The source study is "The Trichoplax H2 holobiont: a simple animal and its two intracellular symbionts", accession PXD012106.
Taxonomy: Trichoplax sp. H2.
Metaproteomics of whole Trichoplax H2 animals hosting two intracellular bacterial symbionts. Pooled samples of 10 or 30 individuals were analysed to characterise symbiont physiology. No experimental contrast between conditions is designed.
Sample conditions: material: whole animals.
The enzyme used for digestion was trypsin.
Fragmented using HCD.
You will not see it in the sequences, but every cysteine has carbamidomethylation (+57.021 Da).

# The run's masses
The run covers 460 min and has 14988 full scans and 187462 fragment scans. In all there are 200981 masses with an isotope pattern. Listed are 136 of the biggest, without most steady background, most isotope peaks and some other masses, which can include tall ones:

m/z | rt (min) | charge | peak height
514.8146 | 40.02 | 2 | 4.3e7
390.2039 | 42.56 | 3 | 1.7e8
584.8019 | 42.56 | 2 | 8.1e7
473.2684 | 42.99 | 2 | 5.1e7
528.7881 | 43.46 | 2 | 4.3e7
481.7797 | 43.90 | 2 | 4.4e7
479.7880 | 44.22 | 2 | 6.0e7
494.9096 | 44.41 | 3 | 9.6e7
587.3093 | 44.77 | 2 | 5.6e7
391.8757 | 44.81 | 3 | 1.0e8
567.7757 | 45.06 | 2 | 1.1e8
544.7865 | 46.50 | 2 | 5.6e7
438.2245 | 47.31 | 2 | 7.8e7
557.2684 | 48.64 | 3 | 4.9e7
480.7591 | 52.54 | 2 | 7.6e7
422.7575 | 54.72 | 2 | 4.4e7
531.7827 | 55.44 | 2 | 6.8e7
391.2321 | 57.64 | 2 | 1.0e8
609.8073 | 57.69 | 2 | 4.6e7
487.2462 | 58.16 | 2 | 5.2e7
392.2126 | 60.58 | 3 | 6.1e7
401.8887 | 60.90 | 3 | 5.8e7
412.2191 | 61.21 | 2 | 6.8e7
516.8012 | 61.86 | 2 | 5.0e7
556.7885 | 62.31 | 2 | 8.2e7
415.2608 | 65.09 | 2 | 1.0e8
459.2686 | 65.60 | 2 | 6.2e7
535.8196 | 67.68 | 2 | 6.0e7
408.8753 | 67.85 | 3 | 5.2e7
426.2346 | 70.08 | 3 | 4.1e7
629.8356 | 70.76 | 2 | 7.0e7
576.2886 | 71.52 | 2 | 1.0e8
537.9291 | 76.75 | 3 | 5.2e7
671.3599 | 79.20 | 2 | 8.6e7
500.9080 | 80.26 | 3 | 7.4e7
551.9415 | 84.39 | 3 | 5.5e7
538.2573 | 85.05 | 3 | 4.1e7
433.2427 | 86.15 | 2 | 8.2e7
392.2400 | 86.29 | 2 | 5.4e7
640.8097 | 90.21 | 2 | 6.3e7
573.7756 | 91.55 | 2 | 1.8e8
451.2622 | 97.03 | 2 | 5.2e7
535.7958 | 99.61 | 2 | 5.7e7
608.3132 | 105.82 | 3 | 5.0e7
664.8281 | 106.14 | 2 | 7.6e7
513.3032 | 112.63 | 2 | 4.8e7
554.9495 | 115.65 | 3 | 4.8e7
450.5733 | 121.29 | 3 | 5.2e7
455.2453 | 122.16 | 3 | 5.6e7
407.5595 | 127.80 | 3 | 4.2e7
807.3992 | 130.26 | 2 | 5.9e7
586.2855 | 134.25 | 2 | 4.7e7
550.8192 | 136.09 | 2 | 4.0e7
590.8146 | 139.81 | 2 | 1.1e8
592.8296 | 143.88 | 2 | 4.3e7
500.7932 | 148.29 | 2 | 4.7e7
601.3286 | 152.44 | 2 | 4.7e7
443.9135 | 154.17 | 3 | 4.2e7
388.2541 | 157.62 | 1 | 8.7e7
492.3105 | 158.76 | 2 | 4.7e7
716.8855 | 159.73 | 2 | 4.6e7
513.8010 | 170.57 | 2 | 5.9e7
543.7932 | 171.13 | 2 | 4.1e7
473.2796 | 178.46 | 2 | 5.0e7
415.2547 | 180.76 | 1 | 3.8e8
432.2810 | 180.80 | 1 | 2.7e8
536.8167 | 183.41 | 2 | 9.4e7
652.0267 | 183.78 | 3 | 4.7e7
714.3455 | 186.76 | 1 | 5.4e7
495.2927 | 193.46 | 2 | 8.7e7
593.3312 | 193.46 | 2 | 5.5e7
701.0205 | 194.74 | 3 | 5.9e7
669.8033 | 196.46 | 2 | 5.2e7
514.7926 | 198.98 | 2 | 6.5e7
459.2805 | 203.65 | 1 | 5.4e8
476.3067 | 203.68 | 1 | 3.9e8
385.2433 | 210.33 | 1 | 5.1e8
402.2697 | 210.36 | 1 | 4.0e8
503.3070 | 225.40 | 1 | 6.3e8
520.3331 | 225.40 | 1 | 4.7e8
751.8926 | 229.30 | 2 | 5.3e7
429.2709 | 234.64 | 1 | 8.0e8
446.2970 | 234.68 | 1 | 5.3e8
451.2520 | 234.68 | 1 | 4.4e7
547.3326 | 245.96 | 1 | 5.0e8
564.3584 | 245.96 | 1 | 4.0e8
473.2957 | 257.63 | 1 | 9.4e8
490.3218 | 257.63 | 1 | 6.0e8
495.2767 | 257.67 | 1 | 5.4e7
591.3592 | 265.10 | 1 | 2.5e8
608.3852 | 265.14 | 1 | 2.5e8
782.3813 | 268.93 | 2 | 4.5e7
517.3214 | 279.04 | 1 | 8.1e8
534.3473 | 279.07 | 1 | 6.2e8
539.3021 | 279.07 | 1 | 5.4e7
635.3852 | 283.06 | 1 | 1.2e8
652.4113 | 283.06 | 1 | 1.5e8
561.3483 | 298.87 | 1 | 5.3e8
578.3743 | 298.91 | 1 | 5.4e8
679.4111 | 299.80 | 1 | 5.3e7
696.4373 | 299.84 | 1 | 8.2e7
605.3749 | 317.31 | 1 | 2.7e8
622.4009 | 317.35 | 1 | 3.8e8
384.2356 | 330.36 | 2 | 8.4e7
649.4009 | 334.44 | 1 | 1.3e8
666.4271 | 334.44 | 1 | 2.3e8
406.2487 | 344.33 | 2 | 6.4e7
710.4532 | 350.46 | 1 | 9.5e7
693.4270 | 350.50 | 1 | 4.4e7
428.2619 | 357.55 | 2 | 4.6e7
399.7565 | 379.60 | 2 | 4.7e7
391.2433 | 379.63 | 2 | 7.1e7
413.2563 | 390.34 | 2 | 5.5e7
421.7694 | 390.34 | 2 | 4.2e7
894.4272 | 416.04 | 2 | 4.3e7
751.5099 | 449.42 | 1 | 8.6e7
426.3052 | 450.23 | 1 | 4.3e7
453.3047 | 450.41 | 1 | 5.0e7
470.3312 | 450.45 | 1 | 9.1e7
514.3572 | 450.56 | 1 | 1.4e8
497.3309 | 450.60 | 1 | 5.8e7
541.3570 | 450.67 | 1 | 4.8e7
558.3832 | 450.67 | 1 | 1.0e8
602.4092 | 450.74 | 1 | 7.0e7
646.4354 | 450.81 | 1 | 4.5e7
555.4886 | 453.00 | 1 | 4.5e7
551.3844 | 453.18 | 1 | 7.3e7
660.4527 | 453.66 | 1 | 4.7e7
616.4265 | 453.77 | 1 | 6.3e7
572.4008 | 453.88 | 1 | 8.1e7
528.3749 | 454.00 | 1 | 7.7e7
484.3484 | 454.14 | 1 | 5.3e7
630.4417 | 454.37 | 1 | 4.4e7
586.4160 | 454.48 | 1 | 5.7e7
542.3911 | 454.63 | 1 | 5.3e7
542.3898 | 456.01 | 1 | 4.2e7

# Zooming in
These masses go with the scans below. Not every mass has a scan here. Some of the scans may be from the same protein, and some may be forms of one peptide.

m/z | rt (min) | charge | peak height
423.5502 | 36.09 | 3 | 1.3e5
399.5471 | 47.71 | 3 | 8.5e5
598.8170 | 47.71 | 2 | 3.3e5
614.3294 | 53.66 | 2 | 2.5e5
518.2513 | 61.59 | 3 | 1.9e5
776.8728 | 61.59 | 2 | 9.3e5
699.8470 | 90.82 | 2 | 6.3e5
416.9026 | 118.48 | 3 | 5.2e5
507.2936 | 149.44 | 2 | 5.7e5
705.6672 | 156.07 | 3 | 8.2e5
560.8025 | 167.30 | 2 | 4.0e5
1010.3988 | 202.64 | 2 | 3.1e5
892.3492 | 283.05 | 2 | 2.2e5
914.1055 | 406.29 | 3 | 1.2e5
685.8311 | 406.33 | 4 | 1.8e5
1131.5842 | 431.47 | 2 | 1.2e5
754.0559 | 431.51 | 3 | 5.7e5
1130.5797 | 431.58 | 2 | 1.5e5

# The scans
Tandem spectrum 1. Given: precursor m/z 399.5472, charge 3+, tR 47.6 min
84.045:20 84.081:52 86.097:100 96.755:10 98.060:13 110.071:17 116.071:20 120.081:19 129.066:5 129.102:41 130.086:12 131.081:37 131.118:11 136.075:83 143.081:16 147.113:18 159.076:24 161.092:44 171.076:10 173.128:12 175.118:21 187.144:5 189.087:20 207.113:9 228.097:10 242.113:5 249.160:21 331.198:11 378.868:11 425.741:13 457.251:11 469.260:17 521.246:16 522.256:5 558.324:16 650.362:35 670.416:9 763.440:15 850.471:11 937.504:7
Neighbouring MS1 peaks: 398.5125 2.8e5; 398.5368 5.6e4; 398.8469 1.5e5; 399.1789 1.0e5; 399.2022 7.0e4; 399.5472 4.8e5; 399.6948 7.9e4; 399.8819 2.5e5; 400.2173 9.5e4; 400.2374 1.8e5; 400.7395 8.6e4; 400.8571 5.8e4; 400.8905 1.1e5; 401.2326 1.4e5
Sequences that fit: {"TSASSIYRPSK": "99%"}
Annotated peaks: 84.081 imm. K-NH3 | 86.097 imm. L/I | 129.102 y(1)-H2O+ | 130.086 y(1)-NH3+ | 131.081 internal SA-CO | 136.075 imm. Y | 147.113 y(1)+ | 159.076 internal SA | 161.092 a(2)+ | 171.076 b(2)-H2O+ | 189.087 b(2)+ | 242.113 b(3)-H2O+ | 331.198 y(3)+ | 425.741 y(7)++ | 469.260 y(8)++ | 650.362 y(5)+ | 763.440 y(6)+ | 850.471 y(7)+ | 937.504 y(8)+

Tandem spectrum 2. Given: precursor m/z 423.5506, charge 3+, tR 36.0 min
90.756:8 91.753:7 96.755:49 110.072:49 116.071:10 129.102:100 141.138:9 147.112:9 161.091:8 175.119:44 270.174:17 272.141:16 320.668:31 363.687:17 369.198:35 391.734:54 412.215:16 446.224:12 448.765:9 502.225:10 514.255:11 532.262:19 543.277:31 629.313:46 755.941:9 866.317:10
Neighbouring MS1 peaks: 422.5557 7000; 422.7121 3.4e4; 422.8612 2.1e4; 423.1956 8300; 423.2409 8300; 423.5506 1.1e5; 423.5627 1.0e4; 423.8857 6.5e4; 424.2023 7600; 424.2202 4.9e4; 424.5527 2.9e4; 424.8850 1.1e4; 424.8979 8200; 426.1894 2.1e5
Sequences that fit: {"STKEPPPYGHR": "99%"}
Annotated peaks: 110.072 imm. H | 161.091 a(2)+ | 175.119 y(1)+ | 272.141 b(5)++ | 320.668 b(6)++ | 363.687 y(6)++ | 369.198 y(3)+ | 412.215 y(7)++ | 446.224 b(4)+ | 514.255 y(4)-H2O+ | 532.262 y(4)+ | 543.277 b(5)+ | 629.313 y(5)+

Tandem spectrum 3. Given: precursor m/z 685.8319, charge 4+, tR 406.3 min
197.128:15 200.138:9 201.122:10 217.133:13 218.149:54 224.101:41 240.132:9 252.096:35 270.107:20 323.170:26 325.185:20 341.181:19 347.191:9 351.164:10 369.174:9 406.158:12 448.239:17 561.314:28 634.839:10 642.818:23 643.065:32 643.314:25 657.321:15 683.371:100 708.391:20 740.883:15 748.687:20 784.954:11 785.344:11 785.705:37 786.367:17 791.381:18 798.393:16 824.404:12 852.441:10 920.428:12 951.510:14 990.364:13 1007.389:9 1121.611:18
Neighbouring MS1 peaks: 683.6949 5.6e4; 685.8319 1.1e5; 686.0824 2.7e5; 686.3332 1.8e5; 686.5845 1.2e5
Sequences that fit: {"DGPVQFEKDEDDPFGLDKFLTEAK": "99%"}
Annotated peaks: 197.128 internal PV | 200.138 y(2)-H2O+ | 201.122 y(2)-NH3+ | 218.149 y(2)+ | 252.096 b(3)-H2O+ | 270.107 b(3)+ | 325.185 internal PVQ | 341.181 a(4)+ | 347.191 y(3)+ | 351.164 b(4)-H2O+ | 369.174 b(4)+ | 448.239 y(4)+ | 561.314 y(5)+ | 634.839 y(11)++ | 642.818 y(22)++++ | 643.065 y(22)++++ isotope | 643.314 y(22)++++ 2nd isotope | 683.371 y(12)++ | 708.391 y(6)+ | 740.883 y(13)++ | 748.687 y(19)+++ | 791.381 y(20)+++ | 798.393 y(14)++ | 824.404 y(21)+++ | 920.428 y(16)++ | 951.510 y(8)+ | 1121.611 y(10)+

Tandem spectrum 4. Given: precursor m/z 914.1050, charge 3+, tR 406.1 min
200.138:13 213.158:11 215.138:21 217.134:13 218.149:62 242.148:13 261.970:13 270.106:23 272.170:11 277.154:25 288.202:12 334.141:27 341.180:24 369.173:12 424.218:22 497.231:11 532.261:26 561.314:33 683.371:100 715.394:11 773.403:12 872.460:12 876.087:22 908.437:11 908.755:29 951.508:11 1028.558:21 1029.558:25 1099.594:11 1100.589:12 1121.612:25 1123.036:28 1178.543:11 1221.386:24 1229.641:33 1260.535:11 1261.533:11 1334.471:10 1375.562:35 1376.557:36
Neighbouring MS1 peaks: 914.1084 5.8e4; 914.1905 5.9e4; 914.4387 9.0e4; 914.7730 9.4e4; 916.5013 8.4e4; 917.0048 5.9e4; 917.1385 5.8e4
Same neutral mass as scan 3, in a different charge state and at about the same time. Shared peaks include scan 3's b(3)+, b(4)+, y(2)+, y(5)+, y(8)+, y(10)+ and y(12)++.
Sequences that fit: {"DGPVQFEKDEDDPFGLDKFLTEAK": "90%"}
Annotated peaks: 200.138 y(2)-H2O+ | 218.149 y(2)+ | 270.106 b(3)+ | 341.180 a(4)+ | 369.173 b(4)+ | 497.231 b(5)+ | 561.314 y(5)+ | 683.371 y(12)++ | 951.508 y(8)+ | 1121.612 y(10)+ | 1260.535 b(11)+ | 1261.533 b(11)+ isotope | 1375.562 b(12)+ | 1376.557 b(12)+ isotope

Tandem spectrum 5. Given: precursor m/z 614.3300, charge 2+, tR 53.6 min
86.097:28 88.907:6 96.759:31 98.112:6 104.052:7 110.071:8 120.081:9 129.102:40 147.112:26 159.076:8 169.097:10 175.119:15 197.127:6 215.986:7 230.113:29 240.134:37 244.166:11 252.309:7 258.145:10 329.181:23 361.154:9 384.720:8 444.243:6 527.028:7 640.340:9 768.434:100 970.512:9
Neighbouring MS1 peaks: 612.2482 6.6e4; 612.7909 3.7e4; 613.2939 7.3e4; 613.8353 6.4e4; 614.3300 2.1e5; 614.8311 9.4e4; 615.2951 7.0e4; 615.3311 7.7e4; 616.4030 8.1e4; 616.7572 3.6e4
Sequences that fit: {"VSAAMPARPAEK": "90%"}
Annotated peaks: 104.052 imm. M | 129.102 y(1)-H2O+ | 147.112 y(1)+ | 159.076 internal SA | 169.097 b(2)-H2O+ | 230.113 internal SAA | 240.134 b(3)-H2O+ | 258.145 b(3)+ | 329.181 b(4)+ | 361.154 internal SAAM | 384.720 y(7)++ | 444.243 y(4)+ | 768.434 y(7)+ | 970.512 y(9)+

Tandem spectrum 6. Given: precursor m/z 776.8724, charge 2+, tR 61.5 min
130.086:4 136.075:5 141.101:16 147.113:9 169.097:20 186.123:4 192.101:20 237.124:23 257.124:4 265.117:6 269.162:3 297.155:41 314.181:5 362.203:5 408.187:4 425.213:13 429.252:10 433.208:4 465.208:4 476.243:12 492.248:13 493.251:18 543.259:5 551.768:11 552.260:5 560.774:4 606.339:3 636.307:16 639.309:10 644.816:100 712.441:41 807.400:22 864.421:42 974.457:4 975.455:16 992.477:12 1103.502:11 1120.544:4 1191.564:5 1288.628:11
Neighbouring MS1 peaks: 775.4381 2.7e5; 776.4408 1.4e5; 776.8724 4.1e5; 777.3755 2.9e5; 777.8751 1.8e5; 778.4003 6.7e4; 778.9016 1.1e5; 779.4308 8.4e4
Sequences that fit: {"YTPAQQGPAYNSGAK": "99%"}
Annotated peaks: 130.086 y(1)-NH3+ | 136.075 imm. Y | 141.101 internal PA-CO | 147.113 y(1)+ | 169.097 internal PA | 237.124 a(2)+ | 257.124 internal QQ | 265.117 b(2)+ | 297.155 internal PAQ | 362.203 y(4)+ | 425.213 internal PAQQ | 433.208 b(4)+ | 476.243 y(5)+ | 543.259 b(5)-H2O+ | 551.768 y(11)-H2O++ | 552.260 y(11)-NH3++ | 560.774 y(11)++ | 636.307 y(13)-NH3++ | 639.309 y(6)+ | 644.816 y(13)++ | 807.400 y(8)+ | 864.421 y(9)+ | 975.455 y(10)-NH3+ | 992.477 y(10)+ | 1103.502 y(11)-NH3+ | 1120.544 y(11)+ | 1288.628 y(13)+

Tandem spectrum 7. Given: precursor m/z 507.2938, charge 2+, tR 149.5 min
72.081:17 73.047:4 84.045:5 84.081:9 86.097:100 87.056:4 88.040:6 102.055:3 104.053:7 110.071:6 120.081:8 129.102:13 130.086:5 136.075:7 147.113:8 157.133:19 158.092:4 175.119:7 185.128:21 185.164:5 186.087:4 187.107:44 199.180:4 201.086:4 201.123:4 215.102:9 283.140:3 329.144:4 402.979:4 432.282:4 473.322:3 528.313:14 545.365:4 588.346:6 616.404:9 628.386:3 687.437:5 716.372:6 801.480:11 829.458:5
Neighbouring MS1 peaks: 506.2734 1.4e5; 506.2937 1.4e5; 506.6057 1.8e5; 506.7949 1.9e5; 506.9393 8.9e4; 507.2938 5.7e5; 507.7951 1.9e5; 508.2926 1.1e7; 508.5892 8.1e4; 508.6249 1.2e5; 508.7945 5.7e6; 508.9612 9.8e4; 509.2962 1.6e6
Sequences that fit: {"IALGMPANVK": "90%"}
Annotated peaks: 72.081 imm. V | 84.081 imm. K-NH3 | 86.097 imm. L/I | 87.056 imm. N | 104.053 imm. M | 129.102 y(1)-H2O+ | 130.086 y(1)-NH3+ | 147.113 y(1)+ | 157.133 a(2)+ | 158.092 internal AN-CO | 185.128 b(2)+ | 186.087 internal AN | 283.140 internal PAN | 528.313 y(5)+ | 716.372 y(7)+ | 829.458 y(8)+

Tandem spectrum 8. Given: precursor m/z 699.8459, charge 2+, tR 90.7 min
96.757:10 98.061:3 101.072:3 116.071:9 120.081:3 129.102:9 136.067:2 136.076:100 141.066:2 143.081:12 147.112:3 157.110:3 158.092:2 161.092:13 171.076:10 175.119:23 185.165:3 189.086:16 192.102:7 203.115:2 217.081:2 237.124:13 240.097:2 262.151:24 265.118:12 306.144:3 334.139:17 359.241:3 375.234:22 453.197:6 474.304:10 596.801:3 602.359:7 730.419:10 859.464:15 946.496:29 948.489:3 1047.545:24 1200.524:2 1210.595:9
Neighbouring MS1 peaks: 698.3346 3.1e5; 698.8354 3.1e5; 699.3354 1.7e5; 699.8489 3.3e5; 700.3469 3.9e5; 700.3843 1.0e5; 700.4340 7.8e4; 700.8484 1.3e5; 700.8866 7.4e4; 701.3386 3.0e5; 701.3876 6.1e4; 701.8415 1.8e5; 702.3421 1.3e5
Sequences that fit: {"STYTSEQQVLSR": "99%"}
Annotated peaks: 101.072 imm. Q | 136.076 imm. Y | 157.110 y(1)-H2O+ | 158.092 y(1)-NH3+ | 161.092 a(2)+ | 171.076 b(2)-H2O+ | 175.119 y(1)+ | 189.086 b(2)+ | 217.081 internal SE | 237.124 internal TY-CO | 262.151 y(2)+ | 265.118 internal TY | 334.139 b(3)-H2O+ | 375.234 y(3)+ | 453.197 b(4)+ | 474.304 y(4)+ | 596.801 y(10)-H2O++ | 602.359 y(5)+ | 730.419 y(6)+ | 859.464 y(7)+ | 946.496 y(8)+ | 1047.545 y(9)+ | 1210.595 y(10)+

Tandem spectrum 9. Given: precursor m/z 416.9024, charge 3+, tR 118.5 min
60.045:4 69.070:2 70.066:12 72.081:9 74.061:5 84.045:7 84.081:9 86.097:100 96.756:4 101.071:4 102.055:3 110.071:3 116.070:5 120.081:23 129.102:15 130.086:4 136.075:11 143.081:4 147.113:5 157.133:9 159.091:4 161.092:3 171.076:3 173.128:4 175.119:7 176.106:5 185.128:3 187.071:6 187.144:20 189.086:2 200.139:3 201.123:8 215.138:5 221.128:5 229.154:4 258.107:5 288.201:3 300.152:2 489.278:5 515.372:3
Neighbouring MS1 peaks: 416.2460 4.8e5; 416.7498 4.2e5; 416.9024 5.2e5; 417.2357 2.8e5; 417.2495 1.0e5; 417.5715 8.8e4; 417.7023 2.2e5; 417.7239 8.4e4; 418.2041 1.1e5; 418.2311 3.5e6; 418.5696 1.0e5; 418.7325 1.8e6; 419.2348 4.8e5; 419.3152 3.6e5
Sequences that fit: {"LADALYIADRK": "90%"}
Annotated peaks: 74.061 y(1)++ | 84.081 imm. K-NH3 | 86.097 imm. L/I | 129.102 y(1)-H2O+ | 130.086 y(1)-NH3+ | 136.075 imm. Y | 147.113 y(1)+ | 157.133 a(2)+ | 185.128 b(2)+ | 187.071 internal AD | 258.107 internal ADA | 300.152 b(3)+ | 489.278 y(4)+

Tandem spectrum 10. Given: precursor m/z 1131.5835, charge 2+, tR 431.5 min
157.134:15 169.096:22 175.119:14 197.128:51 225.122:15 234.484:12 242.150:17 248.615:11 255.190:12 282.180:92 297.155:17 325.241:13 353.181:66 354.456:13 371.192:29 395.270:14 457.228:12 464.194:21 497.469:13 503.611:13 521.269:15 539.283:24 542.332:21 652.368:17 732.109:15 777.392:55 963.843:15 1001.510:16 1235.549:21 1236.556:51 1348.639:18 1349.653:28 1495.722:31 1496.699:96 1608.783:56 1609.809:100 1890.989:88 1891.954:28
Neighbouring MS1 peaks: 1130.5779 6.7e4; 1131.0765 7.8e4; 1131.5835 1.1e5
Sequences that fit: {"ELQPAIIFIDEVDSLLCER isolated at M+2": "99%"}
Annotated peaks: 175.119 y(1)+ | 225.122 b(2)-H2O+ | 282.180 internal PAI | 297.155 internal QPA | 353.181 b(3)-H2O+ | 371.192 b(3)+ | 457.228 internal IDEV | 464.194 y(3)+ | 521.269 b(5)-H2O+ | 539.283 b(5)+ | 542.332 internal PAIIF | 652.368 b(6)+ | 777.392 y(6)+ | 1235.549 y(10)+ | 1236.556 y(10)+ isotope | 1348.639 y(11)+ | 1349.653 y(11)+ isotope | 1495.722 y(12)+ | 1608.783 y(13)+

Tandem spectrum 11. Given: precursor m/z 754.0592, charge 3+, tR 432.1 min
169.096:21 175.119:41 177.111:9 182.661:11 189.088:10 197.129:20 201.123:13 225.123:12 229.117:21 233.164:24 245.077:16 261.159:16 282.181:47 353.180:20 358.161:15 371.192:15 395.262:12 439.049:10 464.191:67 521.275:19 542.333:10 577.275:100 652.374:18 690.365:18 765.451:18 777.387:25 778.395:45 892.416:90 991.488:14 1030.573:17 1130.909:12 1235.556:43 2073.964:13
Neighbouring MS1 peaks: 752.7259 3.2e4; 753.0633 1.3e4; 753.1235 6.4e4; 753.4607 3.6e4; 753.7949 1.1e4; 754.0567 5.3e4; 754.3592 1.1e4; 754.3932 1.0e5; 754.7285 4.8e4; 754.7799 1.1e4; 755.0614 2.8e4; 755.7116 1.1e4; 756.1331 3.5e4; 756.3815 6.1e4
Sequences that fit: {"ELQPAIIFIDEVDSLLCER": "99%"}
Annotated peaks: 169.096 internal PA | 175.119 y(1)+ | 201.123 internal SL | 225.123 b(2)-H2O+ | 229.117 internal ID | 233.164 internal IF-CO | 245.077 internal DE | 261.159 internal IF | 282.181 internal PAI | 353.180 b(3)-H2O+ | 358.161 internal IDE | 371.192 b(3)+ | 395.262 internal PAII | 464.191 y(3)+ | 521.275 b(5)-H2O+ | 542.333 internal PAIIF | 577.275 y(4)+ | 690.365 y(5)+ | 765.451 b(7)+ | 777.387 y(6)+ | 892.416 y(7)+ | 991.488 y(8)+ | 1235.556 y(10)+

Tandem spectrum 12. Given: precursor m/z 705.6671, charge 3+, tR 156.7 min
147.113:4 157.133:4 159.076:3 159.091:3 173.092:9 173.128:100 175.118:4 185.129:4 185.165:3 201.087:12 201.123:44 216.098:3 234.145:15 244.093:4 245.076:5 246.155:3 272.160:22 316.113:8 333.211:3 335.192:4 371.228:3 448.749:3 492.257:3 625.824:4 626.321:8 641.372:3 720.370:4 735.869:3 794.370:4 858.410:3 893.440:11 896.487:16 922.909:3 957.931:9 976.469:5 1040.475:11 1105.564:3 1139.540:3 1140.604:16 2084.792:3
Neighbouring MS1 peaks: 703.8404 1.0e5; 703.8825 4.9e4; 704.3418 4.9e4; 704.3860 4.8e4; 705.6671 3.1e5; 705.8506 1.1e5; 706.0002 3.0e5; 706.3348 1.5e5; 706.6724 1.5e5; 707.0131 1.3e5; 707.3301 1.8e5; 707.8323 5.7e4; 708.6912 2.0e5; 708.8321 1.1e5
Sequences that fit: {"SIAEDESDQPFPHSELVSK": "90%"}
Annotated peaks: 147.113 y(1)+ | 157.133 internal IA-CO | 173.092 internal AE-CO | 173.128 a(2)+ | 185.129 internal IA | 201.087 internal AE | 201.123 b(2)+ | 216.098 internal DQ-CO | 234.145 y(2)+ | 244.093 internal DQ | 245.076 internal ED | 272.160 b(3)+ | 316.113 internal AED | 333.211 y(3)+ | 448.749 y(8)++ | 625.824 y(11)-H2O++ | 626.321 y(11)-NH3++ | 735.869 y(13)++ | 896.487 y(8)+ | 957.931 y(17)++ | 1140.604 y(10)+

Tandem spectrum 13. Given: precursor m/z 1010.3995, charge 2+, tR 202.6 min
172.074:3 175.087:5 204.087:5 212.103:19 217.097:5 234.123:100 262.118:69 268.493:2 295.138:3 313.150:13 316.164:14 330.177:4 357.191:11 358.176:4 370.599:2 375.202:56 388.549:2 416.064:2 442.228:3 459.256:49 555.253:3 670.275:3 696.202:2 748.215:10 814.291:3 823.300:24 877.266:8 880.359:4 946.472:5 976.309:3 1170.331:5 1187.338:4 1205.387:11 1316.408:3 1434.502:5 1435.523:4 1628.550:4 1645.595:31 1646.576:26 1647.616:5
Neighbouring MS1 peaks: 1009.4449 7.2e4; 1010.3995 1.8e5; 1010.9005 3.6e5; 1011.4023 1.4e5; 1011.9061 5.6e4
Sequences that fit: no confident match

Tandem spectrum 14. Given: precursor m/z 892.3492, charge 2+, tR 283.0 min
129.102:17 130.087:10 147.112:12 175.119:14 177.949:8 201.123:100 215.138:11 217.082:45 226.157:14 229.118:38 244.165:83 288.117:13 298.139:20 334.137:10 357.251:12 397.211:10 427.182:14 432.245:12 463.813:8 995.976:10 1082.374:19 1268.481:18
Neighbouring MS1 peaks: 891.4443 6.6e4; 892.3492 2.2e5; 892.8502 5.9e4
Sequences that fit: unknown

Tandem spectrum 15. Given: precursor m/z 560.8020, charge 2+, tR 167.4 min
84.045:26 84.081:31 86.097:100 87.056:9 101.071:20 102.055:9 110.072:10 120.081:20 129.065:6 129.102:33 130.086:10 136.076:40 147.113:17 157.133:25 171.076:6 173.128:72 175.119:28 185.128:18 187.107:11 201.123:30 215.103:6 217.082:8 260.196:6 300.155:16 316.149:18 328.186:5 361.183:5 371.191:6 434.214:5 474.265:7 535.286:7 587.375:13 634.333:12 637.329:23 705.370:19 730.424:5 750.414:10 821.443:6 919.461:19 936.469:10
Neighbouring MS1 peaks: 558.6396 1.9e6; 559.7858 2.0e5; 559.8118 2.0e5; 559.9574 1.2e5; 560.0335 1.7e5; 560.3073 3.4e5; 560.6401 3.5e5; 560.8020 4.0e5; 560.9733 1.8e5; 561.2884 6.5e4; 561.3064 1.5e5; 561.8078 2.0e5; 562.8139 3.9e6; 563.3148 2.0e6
Against scan 9, the neutral mass is about 128.10 Da lighter. Recurring here: that scan's b(2)+ and b(3)+. Shifted by that mass: scan 9's y(4)+ to 361.183 (y(3)+ here).
Sequences that fit: {"LADALYIADR": "99%"}
Annotated peaks: 86.097 imm. L/I | 136.076 imm. Y | 157.133 a(2)+ | 175.119 y(1)+ | 185.128 b(2)+ | 300.155 b(3)+ | 361.183 y(3)+ | 371.191 b(4)+ | 474.265 y(4)+ | 637.329 y(5)+ | 750.414 y(6)+ | 821.443 y(7)+ | 936.469 y(8)+

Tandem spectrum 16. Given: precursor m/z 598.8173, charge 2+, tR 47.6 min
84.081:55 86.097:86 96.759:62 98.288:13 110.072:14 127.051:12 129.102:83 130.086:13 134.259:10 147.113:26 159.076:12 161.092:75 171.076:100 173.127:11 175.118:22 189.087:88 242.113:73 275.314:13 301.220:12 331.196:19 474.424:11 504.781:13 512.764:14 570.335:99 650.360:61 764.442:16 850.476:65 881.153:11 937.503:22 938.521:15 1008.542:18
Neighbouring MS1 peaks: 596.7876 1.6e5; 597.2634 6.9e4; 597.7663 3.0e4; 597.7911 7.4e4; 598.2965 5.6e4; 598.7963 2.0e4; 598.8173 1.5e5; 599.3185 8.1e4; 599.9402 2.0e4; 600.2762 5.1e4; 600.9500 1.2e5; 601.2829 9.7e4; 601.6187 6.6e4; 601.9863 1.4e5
Same neutral mass as scan 1, at another charge and at about the same time. Shared peaks include scan 1's b(2)+, y(1)+, y(3)+, y(5)+, y(7)+ and y(8)+.
Sequences that fit: {"TSASSIYRPSK": "99%"}
Annotated peaks: 84.081 imm. K-NH3 | 86.097 imm. L/I | 129.102 y(1)-H2O+ | 130.086 y(1)-NH3+ | 147.113 y(1)+ | 159.076 internal SA | 161.092 a(2)+ | 171.076 b(2)-H2O+ | 189.087 b(2)+ | 242.113 b(3)-H2O+ | 331.196 y(3)+ | 504.781 y(9)++ | 650.360 y(5)+ | 850.476 y(7)+ | 937.503 y(8)+ | 1008.542 y(9)+

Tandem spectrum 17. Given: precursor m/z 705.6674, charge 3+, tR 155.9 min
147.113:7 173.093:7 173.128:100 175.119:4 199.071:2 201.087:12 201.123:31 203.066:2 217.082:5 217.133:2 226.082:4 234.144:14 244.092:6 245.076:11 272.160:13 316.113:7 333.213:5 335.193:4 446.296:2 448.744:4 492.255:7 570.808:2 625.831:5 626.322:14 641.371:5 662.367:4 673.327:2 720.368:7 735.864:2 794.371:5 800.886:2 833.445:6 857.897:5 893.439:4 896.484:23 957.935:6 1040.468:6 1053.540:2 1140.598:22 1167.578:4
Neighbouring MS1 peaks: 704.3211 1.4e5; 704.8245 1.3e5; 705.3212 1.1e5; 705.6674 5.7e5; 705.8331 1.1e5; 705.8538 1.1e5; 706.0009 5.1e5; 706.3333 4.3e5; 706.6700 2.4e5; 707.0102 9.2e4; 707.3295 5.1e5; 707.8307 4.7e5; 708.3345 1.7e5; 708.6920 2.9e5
Same precursor as scan 12. The peaks in common include scan 12's y(1)+, y(2)+, y(3)+, y(8)+, y(8)++, y(10)+, y(13)++ and y(17)++.
Sequences that fit: {"SIAEDESDQPFPHSELVSK": "99%"}
Annotated peaks: 147.113 y(1)+ | 173.093 internal AE-CO | 173.128 a(2)+ | 199.071 internal ES-H2O | 201.087 internal AE | 201.123 b(2)+ | 203.066 internal SD | 217.082 internal ES | 234.144 y(2)+ | 244.092 internal DQ | 245.076 internal ED | 272.160 b(3)+ | 316.113 internal AED | 333.213 y(3)+ | 446.296 y(4)+ | 448.744 y(8)++ | 570.808 y(10)++ | 625.831 y(11)-H2O++ | 626.322 y(11)-NH3++ | 662.367 y(6)+ | 735.864 y(13)++ | 857.897 y(15)++ | 896.484 y(8)+ | 957.935 y(17)++ | 1140.598 y(10)+
Probably mixed in: TGLVM[+15.9949]VCGEITSK, 2+, precursor 705.85. Ions: 335.193 y(3)+ | 794.371 y(7)+ | 893.439 y(8)+ | 1040.468 y(9)+

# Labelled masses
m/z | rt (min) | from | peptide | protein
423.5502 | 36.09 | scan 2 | STKEPPPYGHR | SKI-interacting protein SKIP SNW domain-containing protein (B3SAC1)
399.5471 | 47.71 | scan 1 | TSASSIYRPSK | SKI-interacting protein SKIP SNW domain-containing protein (B3SAC1)
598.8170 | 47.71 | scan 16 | TSASSIYRPSK | SKI-interacting protein SKIP SNW domain-containing protein (B3SAC1)
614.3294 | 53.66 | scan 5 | VSAAMPARPAEK | SKI-interacting protein SKIP SNW domain-containing protein (B3SAC1)
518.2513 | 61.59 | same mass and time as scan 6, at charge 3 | YTPAQQGPAYNSGAK | SKI-interacting protein SKIP SNW domain-containing protein (B3SAC1)
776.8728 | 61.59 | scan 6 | YTPAQQGPAYNSGAK | SKI-interacting protein SKIP SNW domain-containing protein (B3SAC1)
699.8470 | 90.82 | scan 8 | STYTSEQQVLSR | Wiskott-Aldrich syndrome protein family member (B3RT38)
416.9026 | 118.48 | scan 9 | LADALYIADRK | SKI-interacting protein SKIP SNW domain-containing protein (B3SAC1)
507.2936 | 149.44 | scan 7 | IALGMPANVK | SKI-interacting protein SKIP SNW domain-containing protein (B3SAC1)
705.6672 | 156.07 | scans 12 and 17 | SIAEDESDQPFPHSELVSK | SKI-interacting protein SKIP SNW domain-containing protein (B3SAC1)
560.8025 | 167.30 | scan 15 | LADALYIADR | SKI-interacting protein SKIP SNW domain-containing protein (B3SAC1)
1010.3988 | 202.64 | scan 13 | unknown | -
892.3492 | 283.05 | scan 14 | unknown | -
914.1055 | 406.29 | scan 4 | DGPVQFEKDEDDPFGLDKFLTEAK | SKI-interacting protein SKIP SNW domain-containing protein (B3SAC1)
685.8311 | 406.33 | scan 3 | DGPVQFEKDEDDPFGLDKFLTEAK | SKI-interacting protein SKIP SNW domain-containing protein (B3SAC1)
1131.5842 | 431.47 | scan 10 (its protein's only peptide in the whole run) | ELQPAIIFIDEVDSLLCER isolated at M+2 | microtubule-severing ATPase (B3S0V7) (rests on one peptide)
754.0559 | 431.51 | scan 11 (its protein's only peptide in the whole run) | ELQPAIIFIDEVDSLLCER | microtubule-severing ATPase (B3S0V7) (rests on one peptide)
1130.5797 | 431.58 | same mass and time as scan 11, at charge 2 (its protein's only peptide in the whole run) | ELQPAIIFIDEVDSLLCER | microtubule-severing ATPase (B3S0V7) (rests on one peptide)

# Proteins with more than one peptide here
- Scans 1, 2, 3, 4, 5, 6, 7, 9, 12, 15, 16 and 17: 9 peptides of SKI-interacting protein SKIP SNW domain-containing protein (TRIADDRAFT_51016, B3SAC1, Trichoplax adhaerens). These scans cover residues 33-51, 54-64, 175-186, 195-209, 303-313, 408-417, 454-464 and 500-523 of its 542 residues.